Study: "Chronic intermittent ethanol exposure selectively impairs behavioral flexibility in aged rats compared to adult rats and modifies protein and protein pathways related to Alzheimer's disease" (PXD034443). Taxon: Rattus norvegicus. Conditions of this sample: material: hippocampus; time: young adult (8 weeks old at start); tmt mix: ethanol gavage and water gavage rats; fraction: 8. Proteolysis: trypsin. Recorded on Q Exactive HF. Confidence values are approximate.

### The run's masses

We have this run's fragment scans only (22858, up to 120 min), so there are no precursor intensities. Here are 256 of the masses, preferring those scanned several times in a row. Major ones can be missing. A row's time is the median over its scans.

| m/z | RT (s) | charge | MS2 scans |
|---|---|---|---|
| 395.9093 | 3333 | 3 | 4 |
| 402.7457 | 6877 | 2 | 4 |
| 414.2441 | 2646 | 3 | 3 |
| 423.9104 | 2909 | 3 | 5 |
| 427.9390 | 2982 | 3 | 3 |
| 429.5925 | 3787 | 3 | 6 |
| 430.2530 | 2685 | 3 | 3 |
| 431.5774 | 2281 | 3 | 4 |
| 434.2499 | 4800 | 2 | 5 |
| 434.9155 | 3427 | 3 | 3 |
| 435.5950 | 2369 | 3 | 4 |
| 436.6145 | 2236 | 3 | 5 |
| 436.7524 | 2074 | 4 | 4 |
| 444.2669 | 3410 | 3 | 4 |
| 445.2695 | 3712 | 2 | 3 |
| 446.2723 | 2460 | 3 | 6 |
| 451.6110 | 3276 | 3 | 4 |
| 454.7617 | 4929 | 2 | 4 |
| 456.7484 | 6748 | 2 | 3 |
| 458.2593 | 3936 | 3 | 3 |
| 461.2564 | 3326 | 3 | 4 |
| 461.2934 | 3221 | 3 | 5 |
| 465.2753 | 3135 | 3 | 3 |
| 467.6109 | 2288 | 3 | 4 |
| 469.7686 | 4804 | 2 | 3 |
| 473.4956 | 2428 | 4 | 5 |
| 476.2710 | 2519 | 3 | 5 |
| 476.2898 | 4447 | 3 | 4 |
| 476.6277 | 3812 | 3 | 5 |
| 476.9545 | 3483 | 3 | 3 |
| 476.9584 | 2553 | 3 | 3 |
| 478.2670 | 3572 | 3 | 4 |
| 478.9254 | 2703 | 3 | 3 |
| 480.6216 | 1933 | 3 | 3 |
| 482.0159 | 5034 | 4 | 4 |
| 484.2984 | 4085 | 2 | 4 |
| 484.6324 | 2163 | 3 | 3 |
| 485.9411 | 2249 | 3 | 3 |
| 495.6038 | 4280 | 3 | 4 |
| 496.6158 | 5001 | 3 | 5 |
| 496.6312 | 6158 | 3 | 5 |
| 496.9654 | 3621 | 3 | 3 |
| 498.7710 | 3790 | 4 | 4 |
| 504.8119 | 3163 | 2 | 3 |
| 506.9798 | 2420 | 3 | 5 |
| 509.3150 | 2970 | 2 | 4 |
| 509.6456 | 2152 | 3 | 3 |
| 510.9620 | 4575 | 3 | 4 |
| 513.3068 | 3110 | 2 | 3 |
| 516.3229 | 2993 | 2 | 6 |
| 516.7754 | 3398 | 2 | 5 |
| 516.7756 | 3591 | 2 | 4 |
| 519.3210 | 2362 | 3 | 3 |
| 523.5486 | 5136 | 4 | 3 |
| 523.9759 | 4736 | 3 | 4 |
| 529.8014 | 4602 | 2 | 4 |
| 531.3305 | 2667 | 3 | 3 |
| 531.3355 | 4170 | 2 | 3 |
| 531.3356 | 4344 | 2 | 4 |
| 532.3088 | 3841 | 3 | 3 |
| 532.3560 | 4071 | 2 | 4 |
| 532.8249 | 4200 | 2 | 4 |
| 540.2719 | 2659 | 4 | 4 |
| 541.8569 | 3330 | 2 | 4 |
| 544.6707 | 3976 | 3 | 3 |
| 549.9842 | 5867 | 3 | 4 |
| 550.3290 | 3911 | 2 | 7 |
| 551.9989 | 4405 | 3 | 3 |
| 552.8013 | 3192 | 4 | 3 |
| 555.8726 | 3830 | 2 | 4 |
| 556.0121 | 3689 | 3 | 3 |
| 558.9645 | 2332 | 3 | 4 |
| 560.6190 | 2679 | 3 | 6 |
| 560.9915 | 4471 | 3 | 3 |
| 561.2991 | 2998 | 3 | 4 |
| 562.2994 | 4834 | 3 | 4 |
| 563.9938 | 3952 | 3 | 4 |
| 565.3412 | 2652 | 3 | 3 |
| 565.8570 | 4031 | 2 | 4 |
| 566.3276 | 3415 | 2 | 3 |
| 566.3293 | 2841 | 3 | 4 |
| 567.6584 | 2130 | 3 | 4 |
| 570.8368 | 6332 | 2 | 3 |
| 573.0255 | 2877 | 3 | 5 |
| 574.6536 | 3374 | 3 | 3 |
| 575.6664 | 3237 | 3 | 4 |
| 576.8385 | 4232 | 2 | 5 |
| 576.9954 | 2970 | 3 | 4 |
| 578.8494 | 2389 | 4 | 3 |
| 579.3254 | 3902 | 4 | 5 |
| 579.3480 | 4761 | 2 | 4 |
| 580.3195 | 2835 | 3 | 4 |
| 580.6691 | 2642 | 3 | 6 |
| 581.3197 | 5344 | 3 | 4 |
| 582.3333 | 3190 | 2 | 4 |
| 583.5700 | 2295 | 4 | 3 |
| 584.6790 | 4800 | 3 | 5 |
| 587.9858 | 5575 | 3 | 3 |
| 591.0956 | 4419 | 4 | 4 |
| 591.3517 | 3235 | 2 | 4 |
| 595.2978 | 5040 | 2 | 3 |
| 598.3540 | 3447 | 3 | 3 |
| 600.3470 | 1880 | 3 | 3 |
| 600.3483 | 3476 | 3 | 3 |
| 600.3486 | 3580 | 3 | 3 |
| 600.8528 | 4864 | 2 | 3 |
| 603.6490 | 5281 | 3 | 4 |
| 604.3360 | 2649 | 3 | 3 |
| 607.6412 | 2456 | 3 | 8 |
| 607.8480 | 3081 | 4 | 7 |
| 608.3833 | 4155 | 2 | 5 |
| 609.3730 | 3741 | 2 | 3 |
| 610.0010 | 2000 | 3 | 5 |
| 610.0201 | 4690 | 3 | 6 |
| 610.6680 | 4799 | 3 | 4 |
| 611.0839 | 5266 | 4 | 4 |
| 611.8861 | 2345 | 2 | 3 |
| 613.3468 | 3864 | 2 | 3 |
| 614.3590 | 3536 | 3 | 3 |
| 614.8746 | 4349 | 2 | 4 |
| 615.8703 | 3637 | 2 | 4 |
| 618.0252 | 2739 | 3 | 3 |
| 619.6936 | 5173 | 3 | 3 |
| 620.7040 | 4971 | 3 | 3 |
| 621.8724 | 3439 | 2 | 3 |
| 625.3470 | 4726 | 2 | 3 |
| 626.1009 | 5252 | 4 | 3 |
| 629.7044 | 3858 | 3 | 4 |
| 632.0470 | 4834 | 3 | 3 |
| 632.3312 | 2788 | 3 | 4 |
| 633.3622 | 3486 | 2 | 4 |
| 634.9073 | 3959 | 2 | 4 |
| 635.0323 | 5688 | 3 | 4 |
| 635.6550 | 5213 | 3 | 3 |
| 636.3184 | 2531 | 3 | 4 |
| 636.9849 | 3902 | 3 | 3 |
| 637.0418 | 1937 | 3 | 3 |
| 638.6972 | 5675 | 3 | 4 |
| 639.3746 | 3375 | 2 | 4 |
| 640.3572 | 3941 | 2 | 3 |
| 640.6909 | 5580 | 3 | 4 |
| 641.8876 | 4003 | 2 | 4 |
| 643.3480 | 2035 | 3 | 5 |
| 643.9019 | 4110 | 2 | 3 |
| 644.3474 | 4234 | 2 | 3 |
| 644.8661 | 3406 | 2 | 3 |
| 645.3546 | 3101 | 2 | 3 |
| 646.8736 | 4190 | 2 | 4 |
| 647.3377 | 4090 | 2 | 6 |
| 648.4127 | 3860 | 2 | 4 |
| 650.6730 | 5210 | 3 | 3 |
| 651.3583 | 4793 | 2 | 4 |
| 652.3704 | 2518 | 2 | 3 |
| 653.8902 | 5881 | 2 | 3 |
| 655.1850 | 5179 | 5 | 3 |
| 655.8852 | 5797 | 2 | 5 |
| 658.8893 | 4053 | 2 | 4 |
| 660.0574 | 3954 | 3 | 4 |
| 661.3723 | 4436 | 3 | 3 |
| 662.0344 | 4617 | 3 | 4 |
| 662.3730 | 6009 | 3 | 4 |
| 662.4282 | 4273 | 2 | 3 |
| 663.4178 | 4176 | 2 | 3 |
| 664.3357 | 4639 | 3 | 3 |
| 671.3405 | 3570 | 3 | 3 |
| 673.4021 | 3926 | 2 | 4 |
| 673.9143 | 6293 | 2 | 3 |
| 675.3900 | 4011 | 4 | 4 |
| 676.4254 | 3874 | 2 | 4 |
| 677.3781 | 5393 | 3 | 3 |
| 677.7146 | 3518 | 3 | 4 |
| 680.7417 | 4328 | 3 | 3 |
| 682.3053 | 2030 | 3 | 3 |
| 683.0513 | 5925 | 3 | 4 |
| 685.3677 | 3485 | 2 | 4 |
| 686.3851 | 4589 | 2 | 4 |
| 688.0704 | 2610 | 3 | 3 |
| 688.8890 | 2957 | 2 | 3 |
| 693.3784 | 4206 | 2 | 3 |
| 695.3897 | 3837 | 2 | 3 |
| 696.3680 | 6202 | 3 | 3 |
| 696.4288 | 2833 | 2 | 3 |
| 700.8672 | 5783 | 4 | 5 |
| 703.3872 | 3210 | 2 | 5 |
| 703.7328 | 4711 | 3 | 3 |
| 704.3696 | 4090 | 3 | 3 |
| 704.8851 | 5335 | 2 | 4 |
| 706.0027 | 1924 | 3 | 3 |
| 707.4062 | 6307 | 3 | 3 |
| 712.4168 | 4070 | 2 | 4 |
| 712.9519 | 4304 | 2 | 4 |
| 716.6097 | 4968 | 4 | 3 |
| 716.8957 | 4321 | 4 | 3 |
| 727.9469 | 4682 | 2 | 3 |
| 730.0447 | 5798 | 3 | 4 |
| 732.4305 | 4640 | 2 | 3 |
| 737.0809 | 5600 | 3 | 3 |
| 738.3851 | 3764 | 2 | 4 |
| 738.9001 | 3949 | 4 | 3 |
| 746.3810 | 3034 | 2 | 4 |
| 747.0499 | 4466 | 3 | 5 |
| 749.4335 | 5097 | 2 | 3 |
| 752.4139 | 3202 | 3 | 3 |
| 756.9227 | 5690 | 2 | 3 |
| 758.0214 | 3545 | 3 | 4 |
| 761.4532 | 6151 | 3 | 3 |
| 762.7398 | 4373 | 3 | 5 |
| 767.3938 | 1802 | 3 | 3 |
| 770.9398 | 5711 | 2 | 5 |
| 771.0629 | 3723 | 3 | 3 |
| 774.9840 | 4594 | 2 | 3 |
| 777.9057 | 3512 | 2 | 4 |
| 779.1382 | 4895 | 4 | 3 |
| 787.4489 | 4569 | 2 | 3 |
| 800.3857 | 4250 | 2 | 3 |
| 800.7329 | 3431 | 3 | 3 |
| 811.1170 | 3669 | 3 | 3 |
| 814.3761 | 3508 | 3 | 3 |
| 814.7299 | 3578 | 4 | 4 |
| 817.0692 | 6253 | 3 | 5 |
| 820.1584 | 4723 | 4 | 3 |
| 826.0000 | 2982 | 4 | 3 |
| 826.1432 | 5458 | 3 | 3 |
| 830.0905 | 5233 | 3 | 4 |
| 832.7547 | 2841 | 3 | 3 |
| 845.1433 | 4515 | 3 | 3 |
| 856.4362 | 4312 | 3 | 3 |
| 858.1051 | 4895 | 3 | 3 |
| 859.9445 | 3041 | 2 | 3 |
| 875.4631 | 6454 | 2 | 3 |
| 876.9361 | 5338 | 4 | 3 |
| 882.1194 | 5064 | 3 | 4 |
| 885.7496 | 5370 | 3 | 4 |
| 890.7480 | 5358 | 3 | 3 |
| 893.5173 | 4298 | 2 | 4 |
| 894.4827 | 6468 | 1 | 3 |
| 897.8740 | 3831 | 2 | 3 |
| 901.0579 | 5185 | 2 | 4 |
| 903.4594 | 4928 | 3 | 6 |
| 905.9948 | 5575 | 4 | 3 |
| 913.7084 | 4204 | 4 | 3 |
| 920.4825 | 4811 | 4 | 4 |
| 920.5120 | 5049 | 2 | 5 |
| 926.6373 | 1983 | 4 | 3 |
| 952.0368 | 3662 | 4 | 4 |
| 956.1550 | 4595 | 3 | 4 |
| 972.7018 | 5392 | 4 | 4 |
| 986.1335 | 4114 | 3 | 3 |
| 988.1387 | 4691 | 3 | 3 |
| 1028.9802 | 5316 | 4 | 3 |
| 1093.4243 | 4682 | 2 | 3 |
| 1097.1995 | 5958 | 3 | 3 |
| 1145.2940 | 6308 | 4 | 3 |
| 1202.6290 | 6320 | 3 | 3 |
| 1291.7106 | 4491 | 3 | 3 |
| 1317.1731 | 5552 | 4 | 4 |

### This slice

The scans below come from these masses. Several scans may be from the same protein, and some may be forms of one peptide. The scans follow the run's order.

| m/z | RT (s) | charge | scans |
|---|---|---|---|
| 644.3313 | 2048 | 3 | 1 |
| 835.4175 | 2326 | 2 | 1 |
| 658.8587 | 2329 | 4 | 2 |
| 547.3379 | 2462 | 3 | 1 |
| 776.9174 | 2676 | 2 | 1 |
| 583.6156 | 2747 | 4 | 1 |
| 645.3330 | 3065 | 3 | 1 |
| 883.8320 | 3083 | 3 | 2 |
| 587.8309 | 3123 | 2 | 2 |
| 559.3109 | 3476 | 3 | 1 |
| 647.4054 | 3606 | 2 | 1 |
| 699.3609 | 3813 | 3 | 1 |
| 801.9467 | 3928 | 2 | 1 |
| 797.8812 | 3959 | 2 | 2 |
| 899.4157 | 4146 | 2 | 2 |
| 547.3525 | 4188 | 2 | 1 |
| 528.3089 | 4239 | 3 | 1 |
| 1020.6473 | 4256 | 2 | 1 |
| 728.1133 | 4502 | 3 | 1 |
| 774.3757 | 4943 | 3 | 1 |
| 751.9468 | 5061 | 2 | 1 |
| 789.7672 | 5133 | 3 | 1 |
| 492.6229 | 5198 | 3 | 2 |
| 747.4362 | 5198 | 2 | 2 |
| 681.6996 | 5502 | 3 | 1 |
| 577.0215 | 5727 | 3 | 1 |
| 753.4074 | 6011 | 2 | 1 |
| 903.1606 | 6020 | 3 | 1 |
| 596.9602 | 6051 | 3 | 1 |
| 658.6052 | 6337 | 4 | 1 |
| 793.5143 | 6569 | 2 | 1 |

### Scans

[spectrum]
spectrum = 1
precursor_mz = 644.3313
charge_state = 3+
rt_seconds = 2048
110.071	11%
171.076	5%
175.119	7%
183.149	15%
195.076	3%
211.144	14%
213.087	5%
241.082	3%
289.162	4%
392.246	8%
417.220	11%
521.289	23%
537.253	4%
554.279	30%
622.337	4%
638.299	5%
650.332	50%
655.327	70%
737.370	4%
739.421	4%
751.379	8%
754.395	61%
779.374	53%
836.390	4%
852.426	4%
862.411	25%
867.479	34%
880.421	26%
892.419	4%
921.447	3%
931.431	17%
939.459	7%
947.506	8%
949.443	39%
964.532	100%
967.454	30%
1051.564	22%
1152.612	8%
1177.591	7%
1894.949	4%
Fragment ions: 175.119 = y1, 289.162 = y2, 417.220 = y3, 554.279 = y4, 655.327 = y5, 754.395 = y6, 867.479 = y7, 964.532 = y8, 1051.564 = y9, 1152.612 = y10, 392.246 = b1, 521.289 = b2, 650.332 = b3, 779.374 = b4, 880.421 = b5, 967.454 = b6, 1177.591 = b8, 537.253 = y4-NH3, 638.299 = y5-NH3, 737.370 = y6-NH3, 947.506 = y8-NH3, 862.411 = b5-H2O, 949.443 = b6-H2O, 622.337 = a3, 751.379 = a4, 852.426 = a5, 939.459 = a6, 183.149 = PL-CO internal, 211.144 = PL internal, 110.071 = imm. H
Suggested sequence: [TMTpro]-SEEETSPLVTHQNR
Confidence in the match: 99%
Source protein: Amino acid transporter (Slc1a4, A6JQ21)

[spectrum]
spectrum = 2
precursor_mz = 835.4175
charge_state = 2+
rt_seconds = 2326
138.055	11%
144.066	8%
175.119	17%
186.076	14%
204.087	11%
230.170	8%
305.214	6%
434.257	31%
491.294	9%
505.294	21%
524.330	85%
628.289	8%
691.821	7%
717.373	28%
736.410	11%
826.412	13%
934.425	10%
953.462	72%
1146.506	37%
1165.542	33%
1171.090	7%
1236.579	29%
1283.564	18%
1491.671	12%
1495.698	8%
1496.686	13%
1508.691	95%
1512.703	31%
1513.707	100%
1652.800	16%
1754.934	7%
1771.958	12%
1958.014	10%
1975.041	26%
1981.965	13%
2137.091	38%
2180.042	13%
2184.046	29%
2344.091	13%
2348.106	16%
Fragment ions: 175.119 = y1, 524.330 = y4, 736.410 = y6, 953.462 = y8, 1165.542 = y10, 1236.579 = y11, 434.257 = b1, 505.294 = b2, 717.373 = b4, 934.425 = b6, 1146.506 = b8, 1283.564 = b9, 691.821 = b10²⁺, 826.412 = p-H2O²⁺, 305.214 = intact tag
Suggested sequence: [TMTpro]-EAPDGC[Carbamidomethyl]PDHVLR
Confidence in the match: 99%
Source protein: Neurochondrin (Ncdn, O35095)

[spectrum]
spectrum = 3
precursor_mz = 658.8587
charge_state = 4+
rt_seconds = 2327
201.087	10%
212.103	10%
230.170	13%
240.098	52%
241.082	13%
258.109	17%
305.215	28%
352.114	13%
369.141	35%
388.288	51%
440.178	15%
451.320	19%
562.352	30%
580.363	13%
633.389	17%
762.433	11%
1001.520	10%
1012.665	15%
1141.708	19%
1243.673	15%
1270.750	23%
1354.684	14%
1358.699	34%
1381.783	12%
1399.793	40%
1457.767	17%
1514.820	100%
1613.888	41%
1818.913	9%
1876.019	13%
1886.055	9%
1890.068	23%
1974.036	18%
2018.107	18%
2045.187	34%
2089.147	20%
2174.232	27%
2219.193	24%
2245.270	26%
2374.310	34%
Fragment ions: 451.320 = y1, 580.363 = y2, 1012.665 = y3, 1141.708 = y4, 1270.750 = y5, 1399.793 = y6, 1514.820 = y7, 1613.888 = y8, 258.109 = b2, 562.352 = y2-H2O, 1381.783 = y6-H2O, 1243.673 = y13-NH3²⁺, 240.098 = b2-H2O, 241.082 = b2-NH3, 369.141 = b3-H2O, 440.178 = b4-H2O, 1001.520 = b6-H2O, 201.087 = EA internal, 633.389 = AEK[TMTpro] internal, 762.433 = EAEK[TMTpro] internal, 305.215 = intact tag
Suggested sequence: EQEAEK[TMTpro]VDEEEK[TMTpro]EK[TMTpro]
Confidence in the match: 99%
Source protein: A-kinase anchor protein 12 (Akap12, Q5QD51)

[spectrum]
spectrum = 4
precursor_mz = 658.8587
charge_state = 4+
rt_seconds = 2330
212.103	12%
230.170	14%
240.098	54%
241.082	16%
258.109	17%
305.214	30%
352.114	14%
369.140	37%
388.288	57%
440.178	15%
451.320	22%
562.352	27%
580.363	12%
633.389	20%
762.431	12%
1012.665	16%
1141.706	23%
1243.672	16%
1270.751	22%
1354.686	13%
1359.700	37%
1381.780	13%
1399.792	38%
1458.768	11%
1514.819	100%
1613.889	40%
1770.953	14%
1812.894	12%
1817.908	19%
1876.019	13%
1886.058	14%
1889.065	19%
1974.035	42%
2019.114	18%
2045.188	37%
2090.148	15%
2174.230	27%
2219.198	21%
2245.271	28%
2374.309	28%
Same precursor as scan 3 and at about the same time. The peaks in common include that scan's y1, y2, y3, y4, y5, y6, y7 and y8.
Fragment ions: 451.320 = y1, 580.363 = y2, 1012.665 = y3, 1141.706 = y4, 1270.751 = y5, 1399.792 = y6, 1514.819 = y7, 1613.889 = y8, 258.109 = b2, 562.352 = y2-H2O, 1381.780 = y6-H2O, 1243.672 = y13-NH3²⁺, 240.098 = b2-H2O, 241.082 = b2-NH3, 369.140 = b3-H2O, 440.178 = b4-H2O, 633.389 = AEK[TMTpro] internal, 762.431 = EAEK[TMTpro] internal, 305.214 = intact tag
Suggested sequence: EQEAEK[TMTpro]VDEEEK[TMTpro]EK[TMTpro]
Confidence in the match: 99%
Source protein: A-kinase anchor protein 12 (Akap12, Q5QD51)

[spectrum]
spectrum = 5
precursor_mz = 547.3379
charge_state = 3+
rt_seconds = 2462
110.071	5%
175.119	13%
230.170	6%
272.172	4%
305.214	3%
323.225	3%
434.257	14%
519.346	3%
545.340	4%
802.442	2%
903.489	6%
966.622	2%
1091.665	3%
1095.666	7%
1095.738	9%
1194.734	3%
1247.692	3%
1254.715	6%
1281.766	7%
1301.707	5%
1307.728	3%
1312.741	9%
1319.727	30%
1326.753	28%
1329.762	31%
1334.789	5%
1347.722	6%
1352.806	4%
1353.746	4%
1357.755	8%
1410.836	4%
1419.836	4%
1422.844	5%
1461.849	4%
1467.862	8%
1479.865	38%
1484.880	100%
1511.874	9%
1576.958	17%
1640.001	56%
Fragment ions: 175.119 = y1, 545.340 = y5, 802.442 = y7, 903.489 = y8, 966.622 = b3, 1095.666 = b4, 1194.734 = b5, 1281.766 = b6, 1352.806 = b7, 1334.789 = b7-H2O, 1640.001 = p, 305.214 = intact tag
Suggested sequence: [TMTpro]-K[TMTpro]TQEVSALR
Confidence in the match: 90%
Source protein: Kinesin-like protein KIF21B (Kif21b, F1M5N7)

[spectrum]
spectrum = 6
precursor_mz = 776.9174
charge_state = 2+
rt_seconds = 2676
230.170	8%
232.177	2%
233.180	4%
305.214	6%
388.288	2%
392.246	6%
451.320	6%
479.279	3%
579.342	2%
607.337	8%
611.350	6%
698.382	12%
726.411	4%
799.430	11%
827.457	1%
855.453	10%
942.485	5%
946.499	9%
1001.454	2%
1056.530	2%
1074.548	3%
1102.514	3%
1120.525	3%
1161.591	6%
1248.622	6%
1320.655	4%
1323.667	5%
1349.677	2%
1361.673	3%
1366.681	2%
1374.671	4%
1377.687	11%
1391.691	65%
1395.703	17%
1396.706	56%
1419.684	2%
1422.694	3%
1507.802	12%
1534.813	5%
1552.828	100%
Fragment ions: 451.320 = y1, 611.350 = y2, 698.382 = y3, 799.430 = y4, 946.499 = y5, 1074.548 = y6, 1161.591 = y7, 392.246 = b1, 479.279 = b2, 607.337 = b3, 855.453 = b5, 942.485 = b6, 1102.514 = b7, 579.342 = a3, 827.457 = a5, 1552.828 = p, 305.214 = intact tag
Suggested sequence: [TMTpro]-SSQFTSC[Carbamidomethyl]K[TMTpro]
Confidence in the match: 99%
Source protein: Spondin-1 (Spon1, P35446)

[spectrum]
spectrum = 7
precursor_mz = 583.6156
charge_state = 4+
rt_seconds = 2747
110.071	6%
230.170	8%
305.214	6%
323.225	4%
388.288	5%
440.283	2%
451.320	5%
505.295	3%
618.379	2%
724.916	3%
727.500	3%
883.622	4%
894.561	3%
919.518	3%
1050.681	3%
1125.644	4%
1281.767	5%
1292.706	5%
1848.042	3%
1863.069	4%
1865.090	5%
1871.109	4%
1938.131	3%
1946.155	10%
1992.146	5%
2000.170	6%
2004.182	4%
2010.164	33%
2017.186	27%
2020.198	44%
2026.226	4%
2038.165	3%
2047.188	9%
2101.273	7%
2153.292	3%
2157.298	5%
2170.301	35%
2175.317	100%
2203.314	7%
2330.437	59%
Fragment ions: 451.320 = y1, 883.622 = y2, 1281.767 = y6, 505.295 = b2, 618.379 = b3, 1050.681 = b4, 724.916 = b8²⁺, 305.214 = intact tag
Suggested sequence: [TMTpro]-AEIK[TMTpro]GPEDK[TMTpro]K[TMTpro]
Confidence in the match: 90%
Source protein: ATP synthase F(1) complex subunit gamma, mitochondrial (Atp5f1c, P35435)

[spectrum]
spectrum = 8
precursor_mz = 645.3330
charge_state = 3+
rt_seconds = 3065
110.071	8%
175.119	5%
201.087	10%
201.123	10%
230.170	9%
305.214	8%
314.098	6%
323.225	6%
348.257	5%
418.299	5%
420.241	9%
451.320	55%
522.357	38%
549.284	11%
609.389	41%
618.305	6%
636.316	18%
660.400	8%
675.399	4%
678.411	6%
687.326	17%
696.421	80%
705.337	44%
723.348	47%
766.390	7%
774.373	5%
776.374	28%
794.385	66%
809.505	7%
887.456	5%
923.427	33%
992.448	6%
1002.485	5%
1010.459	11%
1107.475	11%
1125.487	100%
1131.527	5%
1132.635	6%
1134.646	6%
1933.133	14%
Fragment ions: 451.320 = y1, 522.357 = y2, 609.389 = y3, 696.421 = y4, 809.505 = y5, 420.241 = b1, 549.284 = b2, 636.316 = b3, 723.348 = b4, 794.385 = b5, 923.427 = b6, 1010.459 = b7, 1125.487 = b8, 678.411 = y4-H2O, 618.305 = b3-H2O, 705.337 = b4-H2O, 776.374 = b5-H2O, 992.448 = b7-H2O, 1107.475 = b8-H2O, 766.390 = a5, 201.087 = AE internal, 201.123 = IS internal, 305.214 = intact tag
Suggested sequence: [TMTpro]-DESSAESDISSAK[TMTpro]
Confidence in the match: 99%
Source protein: Unc-79 homolog, NALCN channel complex subunit (Unc79, A0A8I5ZNV0)

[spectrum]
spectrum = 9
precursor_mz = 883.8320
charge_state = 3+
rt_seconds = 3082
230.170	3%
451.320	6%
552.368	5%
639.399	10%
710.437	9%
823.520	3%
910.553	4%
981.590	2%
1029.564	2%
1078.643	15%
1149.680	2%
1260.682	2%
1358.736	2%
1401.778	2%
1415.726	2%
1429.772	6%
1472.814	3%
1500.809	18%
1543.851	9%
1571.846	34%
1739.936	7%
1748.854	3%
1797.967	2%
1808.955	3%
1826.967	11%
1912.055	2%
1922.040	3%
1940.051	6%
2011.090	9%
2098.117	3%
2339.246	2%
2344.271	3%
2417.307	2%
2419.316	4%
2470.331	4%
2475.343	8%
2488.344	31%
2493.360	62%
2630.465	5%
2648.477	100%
Fragment ions: 451.320 = y1, 552.368 = y2, 639.399 = y3, 710.437 = y4, 823.520 = y5, 910.553 = y6, 981.590 = y7, 1078.643 = y8, 1149.680 = y9, 1358.736 = b11, 1429.772 = b12, 1500.809 = b13, 1571.846 = b14, 1739.936 = b16, 1826.967 = b17, 1940.051 = b18, 2011.090 = b19, 2098.117 = b20, 1029.564 = b7-NH3, 1808.955 = b17-H2O, 1922.040 = b18-H2O, 1401.778 = a12, 1472.814 = a13, 1543.851 = a14, 1912.055 = a18
Suggested sequence: [TMTpro]-SVSSRPQPAGSAAAPASLASTK[TMTpro]
Confidence in the match: 99%
Source protein: Synergin gamma (Synrg, Q9JKC9)

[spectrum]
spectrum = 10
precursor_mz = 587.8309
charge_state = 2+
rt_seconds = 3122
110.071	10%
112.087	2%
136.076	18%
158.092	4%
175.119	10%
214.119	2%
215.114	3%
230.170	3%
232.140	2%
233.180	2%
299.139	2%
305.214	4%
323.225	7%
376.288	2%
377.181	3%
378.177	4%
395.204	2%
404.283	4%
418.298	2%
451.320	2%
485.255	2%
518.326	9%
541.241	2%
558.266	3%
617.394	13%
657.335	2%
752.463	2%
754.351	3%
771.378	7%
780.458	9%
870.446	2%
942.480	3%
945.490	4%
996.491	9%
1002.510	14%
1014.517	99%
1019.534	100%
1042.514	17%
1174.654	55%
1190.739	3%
Fragment ions: 175.119 = y1, 232.140 = y2, 395.204 = y3, 558.266 = y4, 657.335 = y5, 771.378 = y6, 404.283 = b1, 518.326 = b2, 617.394 = b3, 780.458 = b4, 158.092 = y1-NH3, 215.114 = y2-NH3, 378.177 = y3-NH3, 541.241 = y4-NH3, 754.351 = y6-NH3, 376.288 = a1, 752.463 = a4, 1174.654 = p, 377.181 = NVY internal, 112.087 = imm. R-NH3, 136.076 = imm. Y, 305.214 = intact tag
Suggested sequence: [TMTpro]-VNVYYGR
Confidence in the match: 99%
Source protein: Synaptotagmin-11 (Syt11, O08835)

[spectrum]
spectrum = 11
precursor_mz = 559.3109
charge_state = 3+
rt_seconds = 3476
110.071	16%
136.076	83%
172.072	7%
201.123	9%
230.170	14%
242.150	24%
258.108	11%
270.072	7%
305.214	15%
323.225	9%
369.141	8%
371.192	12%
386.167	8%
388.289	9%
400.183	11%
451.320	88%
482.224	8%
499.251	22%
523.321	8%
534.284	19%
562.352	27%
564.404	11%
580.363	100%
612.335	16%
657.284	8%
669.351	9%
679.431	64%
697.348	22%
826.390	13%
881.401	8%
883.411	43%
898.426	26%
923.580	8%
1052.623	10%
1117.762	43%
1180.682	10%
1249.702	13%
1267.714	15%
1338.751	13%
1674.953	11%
Fragment ions: 451.320 = y1, 580.363 = y2, 679.431 = y3, 242.150 = b2, 371.192 = b3, 499.251 = b4, 612.335 = b5, 669.351 = b6, 898.426 = b8, 562.352 = y2-H2O, 482.224 = b4-NH3, 881.401 = b8-NH3, 172.072 = GN internal, 258.108 = QE internal, 386.167 = QEQ internal, 400.183 = LGND internal, 305.214 = intact tag
Suggested sequence: LQEQLGNDVVEK[TMTpro]
Confidence in the match: 99%
Source protein: Phosphomannomutase (Pmm2, B5DF46)

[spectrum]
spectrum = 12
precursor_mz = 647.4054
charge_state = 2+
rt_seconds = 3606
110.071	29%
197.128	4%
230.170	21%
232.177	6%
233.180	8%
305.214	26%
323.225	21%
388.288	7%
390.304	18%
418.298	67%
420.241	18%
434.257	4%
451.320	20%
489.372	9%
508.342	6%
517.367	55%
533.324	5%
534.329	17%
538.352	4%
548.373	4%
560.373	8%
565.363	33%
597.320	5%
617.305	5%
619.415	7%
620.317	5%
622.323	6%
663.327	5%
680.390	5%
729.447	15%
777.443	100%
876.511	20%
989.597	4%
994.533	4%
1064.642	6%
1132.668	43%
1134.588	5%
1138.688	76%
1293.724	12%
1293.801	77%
Fragment ions: 451.320 = y1, 508.342 = y2, 565.363 = y3, 680.390 = y4, 777.443 = y5, 876.511 = y6, 418.298 = b1, 517.367 = b2, 729.447 = b4, 390.304 = a1, 489.372 = a2, 1293.801 = p, 197.128 = VP internal, 305.214 = intact tag
Suggested sequence: [TMTpro]-LVPDGGK[TMTpro]
Confidence in the match: 99%
Source protein: Dihydrolipoyllysine-residue succinyltransferase component of 2-oxoglutarate dehydrogenase complex, mitochondrial (Dlst, Q01205)

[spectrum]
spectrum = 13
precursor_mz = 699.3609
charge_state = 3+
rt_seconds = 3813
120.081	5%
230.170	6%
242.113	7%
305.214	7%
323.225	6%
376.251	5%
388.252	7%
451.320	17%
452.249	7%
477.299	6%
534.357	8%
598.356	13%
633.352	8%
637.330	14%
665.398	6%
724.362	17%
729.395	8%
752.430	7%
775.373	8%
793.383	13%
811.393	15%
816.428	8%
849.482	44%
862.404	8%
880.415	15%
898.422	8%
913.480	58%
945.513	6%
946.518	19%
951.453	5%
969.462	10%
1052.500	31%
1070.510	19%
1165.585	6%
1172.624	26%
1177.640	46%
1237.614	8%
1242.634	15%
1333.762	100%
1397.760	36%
Fragment ions: 451.320 = y1, 598.356 = y2, 729.395 = y3, 816.428 = y4, 913.480 = y5, 376.251 = b1, 477.299 = b2, 637.330 = b3, 724.362 = b4, 811.393 = b5, 898.422 = b6, 969.462 = b7, 1070.510 = b8, 534.357 = y2-CH4SO, 665.398 = y3-CH4SO, 752.430 = y4-CH4SO, 849.482 = y5-CH4SO, 793.383 = b5-H2O, 880.415 = b6-H2O, 951.453 = b7-H2O, 1052.500 = b8-H2O, 1165.585 = b9-H2O, 305.214 = intact tag
Suggested sequence: [TMTpro]-ATC[Carbamidomethyl]SSSATLPSMM[Oxidation]K[TMTpro]
Confidence in the match: 98%
Source protein: Amino acid transporter (Slc1a4, A6JQ21)

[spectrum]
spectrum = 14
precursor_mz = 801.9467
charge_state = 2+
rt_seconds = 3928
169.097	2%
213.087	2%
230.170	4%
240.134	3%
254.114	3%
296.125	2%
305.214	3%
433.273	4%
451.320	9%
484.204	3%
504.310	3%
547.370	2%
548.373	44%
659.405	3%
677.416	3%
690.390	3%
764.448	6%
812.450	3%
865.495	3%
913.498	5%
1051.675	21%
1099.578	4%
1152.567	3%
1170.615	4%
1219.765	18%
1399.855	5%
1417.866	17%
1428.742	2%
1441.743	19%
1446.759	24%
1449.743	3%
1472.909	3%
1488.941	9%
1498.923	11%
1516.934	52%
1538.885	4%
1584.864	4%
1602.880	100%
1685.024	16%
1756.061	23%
Fragment ions: 451.320 = y1, 812.450 = y4, 913.498 = y5, 1099.578 = y6, 1170.615 = y7, 433.273 = b1, 504.310 = b2, 690.390 = b3, 1152.567 = b7, 1602.880 = p, 305.214 = intact tag
Suggested sequence: [TMTpro]-QAWTTMEK[TMTpro]
Confidence in the match: 90%
Source protein: A-kinase anchor protein 10, mitochondrial (Akap10, A0A8I6ABZ8)

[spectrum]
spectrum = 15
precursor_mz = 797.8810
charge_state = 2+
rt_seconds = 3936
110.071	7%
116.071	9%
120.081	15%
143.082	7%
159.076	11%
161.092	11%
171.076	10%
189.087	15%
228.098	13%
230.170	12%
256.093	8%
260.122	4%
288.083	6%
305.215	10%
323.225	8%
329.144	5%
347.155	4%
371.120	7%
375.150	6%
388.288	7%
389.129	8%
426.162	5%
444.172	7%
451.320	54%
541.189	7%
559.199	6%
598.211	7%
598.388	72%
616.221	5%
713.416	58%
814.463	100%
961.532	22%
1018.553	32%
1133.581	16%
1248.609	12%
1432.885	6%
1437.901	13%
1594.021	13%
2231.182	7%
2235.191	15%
Fragment ions: 451.320 = y1, 598.388 = y2, 713.416 = y3, 814.463 = y4, 961.532 = y5, 1018.553 = y6, 1133.581 = y7, 1248.609 = y8, 189.087 = b2, 347.155 = b4, 171.076 = b2-H2O, 228.098 = b3-H2O, 329.144 = b4-H2O, 444.172 = b5-H2O, 559.199 = b6-H2O, 616.221 = b7-H2O, 161.092 = a2, 159.076 = TG internal, 260.122 = TGT internal, 288.083 = DDG internal, 375.150 = TGTD internal, 389.129 = GTDD internal, 120.081 = imm. F, 305.215 = intact tag
Suggested sequence: STGTDDGFTDFK[TMTpro]
Confidence in the match: 99%
Source protein: Synergin gamma (Synrg, Q9JKC9)

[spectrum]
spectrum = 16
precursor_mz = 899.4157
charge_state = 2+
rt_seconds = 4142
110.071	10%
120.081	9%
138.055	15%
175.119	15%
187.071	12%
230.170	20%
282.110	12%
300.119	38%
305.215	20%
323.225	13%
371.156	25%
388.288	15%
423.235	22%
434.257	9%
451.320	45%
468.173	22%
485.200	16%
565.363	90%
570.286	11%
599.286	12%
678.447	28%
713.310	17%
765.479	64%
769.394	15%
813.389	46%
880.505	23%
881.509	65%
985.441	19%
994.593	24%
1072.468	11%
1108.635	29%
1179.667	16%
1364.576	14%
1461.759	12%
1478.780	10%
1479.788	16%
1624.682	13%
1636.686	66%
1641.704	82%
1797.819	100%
Fragment ions: 175.119 = y1, 423.235 = y3, 1072.468 = y9, 1364.576 = y11, 434.257 = b1, 813.389 = b4, 985.441 = b6, 1797.819 = p, 120.081 = imm. F, 305.215 = intact tag
Suggested sequence: [TMTpro]-EYESGDFQDFTR
Confidence in the match: 90%
Source protein: Synergin gamma (Synrg, Q9JKC9)

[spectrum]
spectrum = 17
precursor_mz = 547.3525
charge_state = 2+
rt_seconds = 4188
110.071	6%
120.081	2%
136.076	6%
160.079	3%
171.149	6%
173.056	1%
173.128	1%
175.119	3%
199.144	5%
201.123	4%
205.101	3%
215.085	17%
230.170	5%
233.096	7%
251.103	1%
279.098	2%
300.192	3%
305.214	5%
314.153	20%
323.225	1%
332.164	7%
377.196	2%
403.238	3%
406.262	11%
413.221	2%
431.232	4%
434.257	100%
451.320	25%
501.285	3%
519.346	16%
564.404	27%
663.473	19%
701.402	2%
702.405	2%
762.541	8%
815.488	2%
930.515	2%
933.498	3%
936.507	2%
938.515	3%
Fragment ions: 451.320 = y1, 564.404 = y2, 663.473 = y3, 762.541 = y4, 233.096 = b2, 332.164 = b3, 431.232 = b4, 215.085 = b2-H2O, 314.153 = b3-H2O, 413.221 = b4-H2O, 205.101 = a2, 403.238 = a4, 171.149 = VV-CO internal, 173.128 = TV-CO internal, 199.144 = VV internal, 201.123 = TV internal, 300.192 = TVV internal, 305.214 = intact tag
Suggested sequence: MTVVVLK[TMTpro]
Confidence in the match: 99%
Source protein: Synaptotagmin-11 (Syt11, O08835)

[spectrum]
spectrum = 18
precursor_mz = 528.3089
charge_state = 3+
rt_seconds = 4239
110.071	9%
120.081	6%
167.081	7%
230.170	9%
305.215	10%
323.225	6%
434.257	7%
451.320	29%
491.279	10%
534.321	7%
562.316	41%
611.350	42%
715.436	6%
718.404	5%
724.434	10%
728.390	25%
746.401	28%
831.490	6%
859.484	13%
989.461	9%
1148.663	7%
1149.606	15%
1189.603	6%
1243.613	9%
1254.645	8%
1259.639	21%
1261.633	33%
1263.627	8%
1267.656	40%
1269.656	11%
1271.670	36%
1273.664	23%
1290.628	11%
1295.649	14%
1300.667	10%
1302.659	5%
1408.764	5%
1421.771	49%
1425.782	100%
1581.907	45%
Fragment ions: 451.320 = y1, 611.350 = y2, 724.434 = y3, 434.257 = b1, 491.279 = b2, 562.316 = b3, 746.401 = b5, 859.484 = b6, 728.390 = b5-H2O, 534.321 = a3, 718.404 = a5, 831.490 = a6, 305.215 = intact tag
Suggested sequence: [TMTpro]-EGAPSLLC[Carbamidomethyl]K[TMTpro]
Confidence in the match: 99%
Source protein: Neurochondrin (Ncdn, O35095)

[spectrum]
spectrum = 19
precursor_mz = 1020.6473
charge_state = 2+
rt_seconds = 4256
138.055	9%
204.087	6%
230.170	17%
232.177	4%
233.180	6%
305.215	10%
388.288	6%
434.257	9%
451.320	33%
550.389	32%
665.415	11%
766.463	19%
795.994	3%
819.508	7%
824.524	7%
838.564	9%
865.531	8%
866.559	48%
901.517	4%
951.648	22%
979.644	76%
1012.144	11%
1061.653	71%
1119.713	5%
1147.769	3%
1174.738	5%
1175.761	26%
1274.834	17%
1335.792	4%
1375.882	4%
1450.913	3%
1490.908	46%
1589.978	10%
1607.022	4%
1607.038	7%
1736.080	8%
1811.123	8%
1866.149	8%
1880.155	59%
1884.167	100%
Fragment ions: 451.320 = y1, 550.389 = y2, 665.415 = y3, 766.463 = y4, 865.531 = y5, 1061.653 = y7, 1174.738 = y8, 1607.038 = y9, 434.257 = b1, 866.559 = b2, 979.644 = b3, 1175.761 = b5, 1274.834 = b6, 1375.882 = b7, 1490.908 = b8, 1589.978 = b9, 838.564 = a2, 951.648 = a3, 1147.769 = a5, 1012.144 = p-NH3²⁺, 305.215 = intact tag
Suggested sequence: [TMTpro]-EK[TMTpro]IPVVTDVK[TMTpro]
Confidence in the match: 99%
Source protein: Amino acid transporter (Slc1a4, A6JQ21)

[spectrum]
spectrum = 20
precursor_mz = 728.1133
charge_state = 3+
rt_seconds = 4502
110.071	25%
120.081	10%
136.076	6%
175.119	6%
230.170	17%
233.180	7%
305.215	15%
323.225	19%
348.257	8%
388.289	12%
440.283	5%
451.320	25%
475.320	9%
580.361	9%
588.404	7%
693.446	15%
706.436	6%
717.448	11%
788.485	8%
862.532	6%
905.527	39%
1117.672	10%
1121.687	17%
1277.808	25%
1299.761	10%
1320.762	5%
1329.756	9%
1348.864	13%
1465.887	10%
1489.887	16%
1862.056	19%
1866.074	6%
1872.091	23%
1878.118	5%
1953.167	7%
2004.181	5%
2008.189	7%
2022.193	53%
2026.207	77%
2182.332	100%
Fragment ions: 451.320 = y1, 580.361 = y2, 693.446 = y3, 905.527 = y5, 1465.887 = y8, 475.320 = b2, 588.404 = b3, 717.448 = b4, 788.485 = b5, 1277.808 = b7, 1489.887 = b9, 2182.332 = p, 305.215 = intact tag
Suggested sequence: [TMTpro]-GLLEAGK[TMTpro]PDLEK[TMTpro]
Confidence in the match: 99%
Source protein: Antigen-presenting glycoprotein CD1d (Cd1d, Q63493)

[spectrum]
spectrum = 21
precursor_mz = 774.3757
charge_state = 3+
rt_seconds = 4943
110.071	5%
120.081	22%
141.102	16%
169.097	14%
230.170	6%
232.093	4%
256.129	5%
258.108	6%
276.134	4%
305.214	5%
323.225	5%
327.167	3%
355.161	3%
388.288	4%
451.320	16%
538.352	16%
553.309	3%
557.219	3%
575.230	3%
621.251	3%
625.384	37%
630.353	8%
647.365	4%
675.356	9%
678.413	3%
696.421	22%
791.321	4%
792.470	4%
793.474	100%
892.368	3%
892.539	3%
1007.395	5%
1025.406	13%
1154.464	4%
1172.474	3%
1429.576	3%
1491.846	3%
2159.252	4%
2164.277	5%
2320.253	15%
Fragment ions: 451.320 = y1, 538.352 = y2, 625.384 = y3, 696.421 = y4, 793.474 = y5, 892.539 = y6, 232.093 = b3, 575.230 = b6, 1025.406 = b10, 1172.474 = b11, 1429.576 = b13, 678.413 = y4-H2O, 327.167 = b4-H2O, 557.219 = b6-H2O, 791.321 = b8-H2O, 892.368 = b9-H2O, 1007.395 = b10-H2O, 1154.464 = b11-H2O, 141.102 = PA-CO internal, 169.097 = PA internal, 256.129 = PAS internal, 258.108 = QE internal, 276.134 = FQ internal, 120.081 = imm. F, 305.214 = intact tag
Suggested sequence: SGSIDDSFTDFQEVPASSK[TMTpro]
Confidence in the match: 99%
Source protein: Synergin gamma (Synrg, Q9JKC9)

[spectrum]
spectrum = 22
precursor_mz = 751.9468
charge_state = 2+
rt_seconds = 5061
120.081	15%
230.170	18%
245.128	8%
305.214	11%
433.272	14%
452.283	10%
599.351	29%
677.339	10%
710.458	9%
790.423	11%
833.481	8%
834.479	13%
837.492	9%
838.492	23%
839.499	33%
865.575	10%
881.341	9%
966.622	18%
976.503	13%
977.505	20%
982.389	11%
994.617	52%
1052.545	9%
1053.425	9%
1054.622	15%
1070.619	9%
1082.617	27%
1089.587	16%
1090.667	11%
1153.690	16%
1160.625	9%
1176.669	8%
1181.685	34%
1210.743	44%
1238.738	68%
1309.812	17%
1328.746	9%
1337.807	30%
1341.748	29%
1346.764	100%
Fragment ions: 1070.619 = y6, 433.272 = b1, 865.575 = b2, 994.617 = b3, 1238.738 = b5, 1337.807 = b6, 966.622 = a3, 1210.743 = a5, 1309.812 = a6, 120.081 = imm. F, 305.214 = intact tag
Suggested sequence: [TMTpro]-QK[TMTpro]EPFVF
Confidence in the match: 95%
Source protein: Neurochondrin (Ncdn, O35095)

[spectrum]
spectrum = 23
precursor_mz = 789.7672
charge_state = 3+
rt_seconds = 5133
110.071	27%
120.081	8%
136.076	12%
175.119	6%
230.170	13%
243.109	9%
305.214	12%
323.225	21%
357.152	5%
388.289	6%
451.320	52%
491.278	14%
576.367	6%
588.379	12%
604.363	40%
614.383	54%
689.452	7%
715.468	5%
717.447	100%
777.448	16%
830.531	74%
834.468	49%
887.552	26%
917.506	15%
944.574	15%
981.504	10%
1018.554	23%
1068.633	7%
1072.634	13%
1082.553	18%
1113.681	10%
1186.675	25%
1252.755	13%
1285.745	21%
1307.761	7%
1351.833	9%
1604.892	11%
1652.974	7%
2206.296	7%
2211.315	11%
Fragment ions: 451.320 = y1, 614.383 = y2, 777.448 = y3, 834.468 = y4, 981.504 = y5, 1082.553 = y6, 491.278 = b2, 604.363 = b3, 717.447 = b4, 830.531 = b5, 887.552 = b6, 944.574 = b7, 1072.634 = b8, 1186.675 = b9, 1285.745 = b10, 917.506 = y5-CH4SO, 1018.554 = y6-CH4SO, 576.367 = a3, 689.452 = a4, 243.109 = QN internal, 357.152 = GGQN internal, 136.076 = imm. Y, 305.214 = intact tag
Suggested sequence: [TMTpro]-GEILIGGQNVTM[Oxidation]GYYK[TMTpro]
Confidence in the match: 99%
Source protein: Fatty acid CoA ligase Acsl3 (Acsl3, Q63151)

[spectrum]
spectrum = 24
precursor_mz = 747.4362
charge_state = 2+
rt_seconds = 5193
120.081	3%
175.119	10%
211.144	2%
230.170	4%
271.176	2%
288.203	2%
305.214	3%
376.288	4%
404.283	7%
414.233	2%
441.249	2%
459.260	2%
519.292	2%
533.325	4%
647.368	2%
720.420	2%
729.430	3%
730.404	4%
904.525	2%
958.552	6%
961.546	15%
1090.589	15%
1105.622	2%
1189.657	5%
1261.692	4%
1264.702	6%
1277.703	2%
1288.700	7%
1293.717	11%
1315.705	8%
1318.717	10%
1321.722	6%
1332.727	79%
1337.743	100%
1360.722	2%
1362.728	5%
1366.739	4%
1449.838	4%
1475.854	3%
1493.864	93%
Fragment ions: 175.119 = y1, 288.203 = y2, 904.525 = y8, 961.546 = y9, 1090.589 = y10, 404.283 = b1, 533.325 = b2, 647.368 = b4, 958.552 = b7, 1105.622 = b8, 271.176 = y2-NH3, 519.292 = y4-NH3, 729.430 = y6-NH3, 730.404 = b5-H2O, 376.288 = a1, 1493.864 = p, 120.081 = imm. F, 305.214 = intact tag
Suggested sequence: [TMTpro]-VEGGTPLFTLR
Confidence in the match: 99%
Source protein: Dihydrolipoyllysine-residue succinyltransferase component of 2-oxoglutarate dehydrogenase complex, mitochondrial (Dlst, Q01205)

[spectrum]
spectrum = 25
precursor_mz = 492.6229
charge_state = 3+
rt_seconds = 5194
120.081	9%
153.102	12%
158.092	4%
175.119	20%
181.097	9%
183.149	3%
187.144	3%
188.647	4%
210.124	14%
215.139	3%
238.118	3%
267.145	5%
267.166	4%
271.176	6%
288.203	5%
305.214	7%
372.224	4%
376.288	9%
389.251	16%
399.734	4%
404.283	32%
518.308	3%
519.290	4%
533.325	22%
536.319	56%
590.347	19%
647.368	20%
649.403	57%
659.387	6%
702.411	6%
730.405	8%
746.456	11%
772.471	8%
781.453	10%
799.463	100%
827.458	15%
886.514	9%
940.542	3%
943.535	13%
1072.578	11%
Compared with scan 24, the neutral mass is about 18.01 Da lighter. Recurring here: scan 24's b1, b2, b4, y1 and y2. Moved by the same mass: that scan's b7 to 940.542, y8 to 886.514, y9 to 943.535, y10 to 1072.578.
Fragment ions: 175.119 = y1, 288.203 = y2, 389.251 = y3, 536.319 = y4, 649.403 = y5, 746.456 = y6, 886.514 = y8, 943.535 = y9, 1072.578 = y10, 404.283 = b1, 533.325 = b2, 590.347 = b3, 647.368 = b4, 730.405 = b5, 827.458 = b6, 940.542 = b7, 158.092 = y1-NH3, 271.176 = y2-NH3, 372.224 = y3-NH3, 518.308 = y4-H2O, 519.290 = y4-NH3, 376.288 = a1, 702.411 = a5, 799.463 = a6, 153.102 = T[Dehydrated]P-CO internal, 181.097 = T[Dehydrated]P internal, 187.144 = TL-CO internal, 215.139 = TL internal, 238.118 = GT[Dehydrated]P internal, 120.081 = imm. F, 305.214 = intact tag
Suggested sequence: [TMTpro]-VEGGT[Dehydrated]PLFTLR
Confidence in the match: 90%
Source protein: Dihydrolipoyllysine-residue succinyltransferase component of 2-oxoglutarate dehydrogenase complex, mitochondrial (Dlst, Q01205)

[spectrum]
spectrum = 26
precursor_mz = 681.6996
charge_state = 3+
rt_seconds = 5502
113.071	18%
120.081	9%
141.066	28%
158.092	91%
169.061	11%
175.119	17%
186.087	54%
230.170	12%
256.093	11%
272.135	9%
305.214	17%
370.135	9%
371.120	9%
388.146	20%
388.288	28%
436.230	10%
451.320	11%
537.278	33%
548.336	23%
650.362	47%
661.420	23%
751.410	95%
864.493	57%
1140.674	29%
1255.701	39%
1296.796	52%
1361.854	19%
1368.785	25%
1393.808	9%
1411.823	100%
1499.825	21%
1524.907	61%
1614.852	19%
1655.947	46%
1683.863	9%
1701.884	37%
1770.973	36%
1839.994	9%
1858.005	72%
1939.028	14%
Fragment ions: 175.119 = y1, 436.230 = y3, 537.278 = y4, 650.362 = y5, 751.410 = y6, 864.493 = y7, 1296.796 = y8, 1411.823 = y9, 1524.907 = y10, 1655.947 = y11, 1770.973 = y12, 1858.005 = y13, 186.087 = b2, 388.146 = b4, 272.135 = y2-NH3, 1393.808 = y9-H2O, 1839.994 = y13-H2O, 169.061 = b2-NH3, 256.093 = b3-NH3, 370.135 = b4-H2O, 371.120 = b4-NH3, 158.092 = a2, 548.336 = DK[TMTpro] internal, 661.420 = IDK[TMTpro] internal, 120.081 = imm. F, 305.214 = intact tag
Suggested sequence: NASDMIDK[TMTpro]LTLTFNR
Confidence in the match: 99%
Source protein: ATP synthase F(1) complex subunit gamma, mitochondrial (Atp5f1c, P35435)

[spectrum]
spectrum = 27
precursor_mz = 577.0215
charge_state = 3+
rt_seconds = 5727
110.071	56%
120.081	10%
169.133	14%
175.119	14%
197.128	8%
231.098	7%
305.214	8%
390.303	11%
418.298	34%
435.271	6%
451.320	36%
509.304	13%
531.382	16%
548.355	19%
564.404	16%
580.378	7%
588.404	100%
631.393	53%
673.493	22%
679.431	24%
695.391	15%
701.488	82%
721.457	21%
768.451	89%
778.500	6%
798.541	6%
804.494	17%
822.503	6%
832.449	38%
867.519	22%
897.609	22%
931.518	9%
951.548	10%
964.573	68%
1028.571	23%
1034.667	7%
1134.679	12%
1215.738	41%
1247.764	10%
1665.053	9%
Fragment ions: 175.119 = y1, 435.271 = y3, 548.355 = y4, 695.391 = y5, 832.449 = y6, 931.518 = y7, 1028.571 = y8, 418.298 = b1, 531.382 = b2, 588.404 = b3, 701.488 = b4, 798.541 = b5, 897.609 = b6, 1034.667 = b7, 631.393 = y5-CH4SO, 768.451 = y6-CH4SO, 867.519 = y7-CH4SO, 964.573 = y8-CH4SO, 1134.679 = y10-CH4SO, 1247.764 = y11-CH4SO, 390.303 = a1, 673.493 = a4, 169.133 = PV-CO internal, 197.128 = PV internal, 110.071 = imm. H, 120.081 = imm. F, 305.214 = intact tag
Suggested sequence: [TMTpro]-LIGLPVHM[Oxidation]LFLR
Confidence in the match: 99%
Source protein: Uncharacterized protein C6orf136 homolog (Q6MG12)

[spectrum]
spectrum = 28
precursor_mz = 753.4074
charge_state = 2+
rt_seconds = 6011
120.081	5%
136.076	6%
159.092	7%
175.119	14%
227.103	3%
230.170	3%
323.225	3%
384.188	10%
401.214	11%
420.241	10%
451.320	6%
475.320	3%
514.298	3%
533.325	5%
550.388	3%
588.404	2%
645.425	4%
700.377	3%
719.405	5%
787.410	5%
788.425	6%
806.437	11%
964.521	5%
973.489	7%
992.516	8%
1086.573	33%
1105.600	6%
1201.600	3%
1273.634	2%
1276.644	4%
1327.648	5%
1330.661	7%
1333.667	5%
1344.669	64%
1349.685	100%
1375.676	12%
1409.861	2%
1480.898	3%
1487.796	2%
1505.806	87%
Fragment ions: 175.119 = y1, 401.214 = y3, 514.298 = y4, 700.377 = y5, 787.410 = y6, 973.489 = y7, 1086.573 = y8, 420.241 = b1, 533.325 = b2, 719.405 = b3, 806.437 = b4, 992.516 = b5, 1105.600 = b6, 384.188 = y3-NH3, 788.425 = b4-H2O, 964.521 = a5, 1505.806 = p, 159.092 = imm. W
Suggested sequence: [TMTpro]-DIWSWIPER
Confidence in the match: 99%
Source protein: TBC1 domain family member 24 (Tbc1d24, A0A0G2K5B0)

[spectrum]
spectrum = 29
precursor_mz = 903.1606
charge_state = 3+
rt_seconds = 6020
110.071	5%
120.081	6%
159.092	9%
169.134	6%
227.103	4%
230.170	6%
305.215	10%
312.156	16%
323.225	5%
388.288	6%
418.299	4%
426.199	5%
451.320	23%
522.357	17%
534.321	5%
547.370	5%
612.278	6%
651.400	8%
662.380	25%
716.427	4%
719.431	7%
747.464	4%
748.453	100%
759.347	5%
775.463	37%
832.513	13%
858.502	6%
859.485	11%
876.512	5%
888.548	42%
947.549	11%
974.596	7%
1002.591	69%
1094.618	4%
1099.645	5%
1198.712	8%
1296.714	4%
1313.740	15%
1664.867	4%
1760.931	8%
Fragment ions: 451.320 = y1, 522.357 = y2, 651.400 = y3, 748.453 = y4, 876.512 = y5, 947.549 = y6, 1094.618 = y7, 534.321 = b2, 662.380 = b3, 775.463 = b4, 888.548 = b5, 1002.591 = b6, 1099.645 = b7, 1198.712 = b8, 1313.740 = b9, 1760.931 = b12, 858.502 = y5-H2O, 859.485 = y5-NH3, 1296.714 = b9-NH3, 747.464 = a4, 974.596 = a6, 227.103 = PE internal, 312.156 = PVD internal, 426.199 = NPVD internal, 612.278 = PVDWN internal, 759.347 = PVDWNF internal, 120.081 = imm. F, 159.092 = imm. W, 305.215 = intact tag
Suggested sequence: [TMTpro]-TQQLLNPVDWNFAQPEAK[TMTpro]
Confidence in the match: 99%
Source protein: Protein CLN8 (Cln8, Q6AYM9)

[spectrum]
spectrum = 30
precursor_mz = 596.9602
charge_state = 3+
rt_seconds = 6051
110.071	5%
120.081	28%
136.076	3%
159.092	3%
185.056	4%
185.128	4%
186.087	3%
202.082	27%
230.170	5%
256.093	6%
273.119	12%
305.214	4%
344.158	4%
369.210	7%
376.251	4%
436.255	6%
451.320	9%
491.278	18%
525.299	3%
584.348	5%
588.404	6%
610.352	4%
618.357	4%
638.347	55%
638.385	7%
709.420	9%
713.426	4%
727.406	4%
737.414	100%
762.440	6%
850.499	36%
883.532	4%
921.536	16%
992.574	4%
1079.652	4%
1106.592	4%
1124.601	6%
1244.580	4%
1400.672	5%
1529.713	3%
Fragment ions: -
Suggested sequence: unknown

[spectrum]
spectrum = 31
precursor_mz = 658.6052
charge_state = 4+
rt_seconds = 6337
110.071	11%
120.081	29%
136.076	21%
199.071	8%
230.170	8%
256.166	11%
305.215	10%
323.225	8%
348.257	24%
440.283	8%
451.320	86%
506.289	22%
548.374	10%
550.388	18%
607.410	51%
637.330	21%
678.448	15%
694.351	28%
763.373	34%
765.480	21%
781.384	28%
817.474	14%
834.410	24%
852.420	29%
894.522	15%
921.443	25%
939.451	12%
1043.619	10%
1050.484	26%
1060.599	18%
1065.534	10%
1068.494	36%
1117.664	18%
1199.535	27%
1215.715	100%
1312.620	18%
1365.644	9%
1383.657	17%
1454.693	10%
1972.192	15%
Fragment ions: 451.320 = y1, 550.388 = y2, 607.410 = y3, 678.448 = y4, 765.480 = y5, 894.522 = y6, 506.289 = b3, 637.330 = b4, 694.351 = b5, 781.384 = b6, 852.420 = b7, 939.451 = b8, 1068.494 = b9, 1199.535 = b10, 1312.620 = b11, 1383.657 = b12, 1454.693 = b13, 763.373 = b6-H2O, 834.410 = b7-H2O, 921.443 = b8-H2O, 1050.484 = b9-H2O, 1365.644 = b12-H2O, 256.166 = LAA internal, 305.215 = intact tag
Suggested sequence: [TMTpro]-SGGMGSASEMLAALAVESAGVK[TMTpro]
Confidence in the match: 99%
Source protein: A-kinase anchor protein 12 (Akap12, Q5QD51)

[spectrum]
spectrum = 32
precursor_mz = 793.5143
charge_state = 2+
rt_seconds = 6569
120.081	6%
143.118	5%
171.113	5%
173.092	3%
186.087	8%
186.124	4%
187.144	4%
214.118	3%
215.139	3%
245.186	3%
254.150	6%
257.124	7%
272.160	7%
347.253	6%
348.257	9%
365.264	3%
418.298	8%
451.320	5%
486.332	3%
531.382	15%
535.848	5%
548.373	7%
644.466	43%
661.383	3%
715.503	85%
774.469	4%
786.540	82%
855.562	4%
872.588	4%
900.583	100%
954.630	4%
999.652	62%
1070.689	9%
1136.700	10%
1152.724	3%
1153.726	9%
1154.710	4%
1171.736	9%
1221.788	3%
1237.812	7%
Fragment ions: 245.186 = y2, 418.298 = b1, 531.382 = b2, 644.466 = b3, 715.503 = b4, 786.540 = b5, 900.583 = b6, 999.652 = b7, 1070.689 = b8, 1171.736 = b9, 1153.726 = b9-H2O, 1154.710 = b9-NH3, 872.588 = a6, 143.118 = VA-CO internal, 171.113 = VA internal, 173.092 = AT internal, 186.087 = AN internal, 186.124 = NV-CO internal, 187.144 = TL-CO internal, 214.118 = NV internal, 215.139 = TL internal, 254.150 = VAT-H2O internal, 257.124 = AAN internal, 272.160 = VAT internal
Suggested sequence: [TMTpro]-LLLAANVATLGLL
Confidence in the match: 99%
Source protein: Neurochondrin (Ncdn, O35095)

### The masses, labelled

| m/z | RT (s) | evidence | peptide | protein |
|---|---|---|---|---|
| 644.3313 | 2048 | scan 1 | [TMTpro]-SEEETSPLVTHQNR | Slc1a4 |
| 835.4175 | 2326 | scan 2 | [TMTpro]-EAPDGC[Carbamidomethyl]PDHVLR | Ncdn |
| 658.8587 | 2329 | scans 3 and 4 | EQEAEK[TMTpro]VDEEEK[TMTpro]EK[TMTpro] | Akap12 |
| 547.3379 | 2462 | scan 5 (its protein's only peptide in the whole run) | [TMTpro]-K[TMTpro]TQEVSALR | Kif21b (rests on one peptide) |
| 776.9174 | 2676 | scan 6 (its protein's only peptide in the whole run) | [TMTpro]-SSQFTSC[Carbamidomethyl]K[TMTpro] | Spon1 (rests on one peptide) |
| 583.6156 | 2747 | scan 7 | [TMTpro]-AEIK[TMTpro]GPEDK[TMTpro]K[TMTpro] | Atp5f1c |
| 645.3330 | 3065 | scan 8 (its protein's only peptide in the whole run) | [TMTpro]-DESSAESDISSAK[TMTpro] | Unc79 (rests on one peptide) |
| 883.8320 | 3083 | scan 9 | [TMTpro]-SVSSRPQPAGSAAAPASLASTK[TMTpro] | Synrg |
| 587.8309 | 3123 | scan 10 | [TMTpro]-VNVYYGR | Syt11 |
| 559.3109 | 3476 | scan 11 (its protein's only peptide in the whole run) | LQEQLGNDVVEK[TMTpro] | Pmm2 (rests on one peptide) |
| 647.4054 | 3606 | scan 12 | [TMTpro]-LVPDGGK[TMTpro] | Dlst |
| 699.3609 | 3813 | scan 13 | [TMTpro]-ATC[Carbamidomethyl]SSSATLPSMM[Oxidation]K[TMTpro] | Slc1a4 |
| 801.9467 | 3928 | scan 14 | [TMTpro]-QAWTTMEK[TMTpro] | Akap10 |
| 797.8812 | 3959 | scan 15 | STGTDDGFTDFK[TMTpro] | Synrg |
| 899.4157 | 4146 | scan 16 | [TMTpro]-EYESGDFQDFTR | Synrg |
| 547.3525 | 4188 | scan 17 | MTVVVLK[TMTpro] | Syt11 |
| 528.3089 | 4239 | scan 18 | [TMTpro]-EGAPSLLC[Carbamidomethyl]K[TMTpro] | Ncdn |
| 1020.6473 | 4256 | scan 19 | [TMTpro]-EK[TMTpro]IPVVTDVK[TMTpro] | Slc1a4 |
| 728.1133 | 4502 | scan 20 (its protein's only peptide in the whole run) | [TMTpro]-GLLEAGK[TMTpro]PDLEK[TMTpro] | Cd1d (rests on one peptide) |
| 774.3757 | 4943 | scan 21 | SGSIDDSFTDFQEVPASSK[TMTpro] | Synrg |
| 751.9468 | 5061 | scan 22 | [TMTpro]-QK[TMTpro]EPFVF | Ncdn |
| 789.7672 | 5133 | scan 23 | [TMTpro]-GEILIGGQNVTM[Oxidation]GYYK[TMTpro] | Acsl3 |
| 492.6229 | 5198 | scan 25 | [TMTpro]-VEGGT[Dehydrated]PLFTLR | Dlst |
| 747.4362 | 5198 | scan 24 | [TMTpro]-VEGGTPLFTLR | Dlst |
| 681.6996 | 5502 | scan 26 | NASDMIDK[TMTpro]LTLTFNR | Atp5f1c |
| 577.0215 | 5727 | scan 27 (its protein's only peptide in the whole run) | [TMTpro]-LIGLPVHM[Oxidation]LFLR | Uncharacterized protein C6orf136 homolog (Q6MG12) (rests on one peptide) |
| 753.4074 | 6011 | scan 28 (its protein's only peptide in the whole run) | [TMTpro]-DIWSWIPER | Tbc1d24 (rests on one peptide) |
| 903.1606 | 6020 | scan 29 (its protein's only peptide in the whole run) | [TMTpro]-TQQLLNPVDWNFAQPEAK[TMTpro] | Cln8 (rests on one peptide) |
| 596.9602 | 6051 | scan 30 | no label | - |
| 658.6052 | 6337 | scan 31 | [TMTpro]-SGGMGSASEMLAALAVESAGVK[TMTpro] | Akap12 |
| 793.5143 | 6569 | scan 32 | [TMTpro]-LLLAANVATLGLL | Ncdn |

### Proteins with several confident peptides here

- Scans 1, 13 and 19: 3 peptides of Amino acid transporter (Slc1a4, A6JQ21). These scans cover residues 207-216, 338-351 and 499-512 of its 529 residues.
- Scans 2, 18, 22 and 32: 4 peptides of Neurochondrin (Ncdn, O35095). These scans cover residues 93-104, 387-393, 484-492 and 563-575 of its 729 residues.
- Scans 3, 4 and 31: 2 peptides of A-kinase anchor protein 12 (Akap12, Q5QD51). These scans cover residues 317-330 and 1575-1596 of its 1687 residues.
- Scans 7 and 26: 2 peptides of ATP synthase F(1) complex subunit gamma, mitochondrial (Atp5f1c, P35435). These scans cover residues 55-64 and 238-252 of its 273 residues.
- Scans 9, 15, 16 and 21: 4 peptides of Synergin gamma (Synrg, Q9JKC9). These scans cover residues 565-583, 659-670, 736-757 and 994-1005 of its 1329 residues.
- Scans 10 and 17: 2 peptides of Synaptotagmin-11 (Syt11, O08835). These scans cover residues 307-313 and 333-339 of its 430 residues.
- Scans 12, 24 and 25: 2 peptides of Dihydrolipoyllysine-residue succinyltransferase component of 2-oxoglutarate dehydrogenase complex, mitochondrial (Dlst, Q01205). These scans cover residues 128-145 of its 454 residues.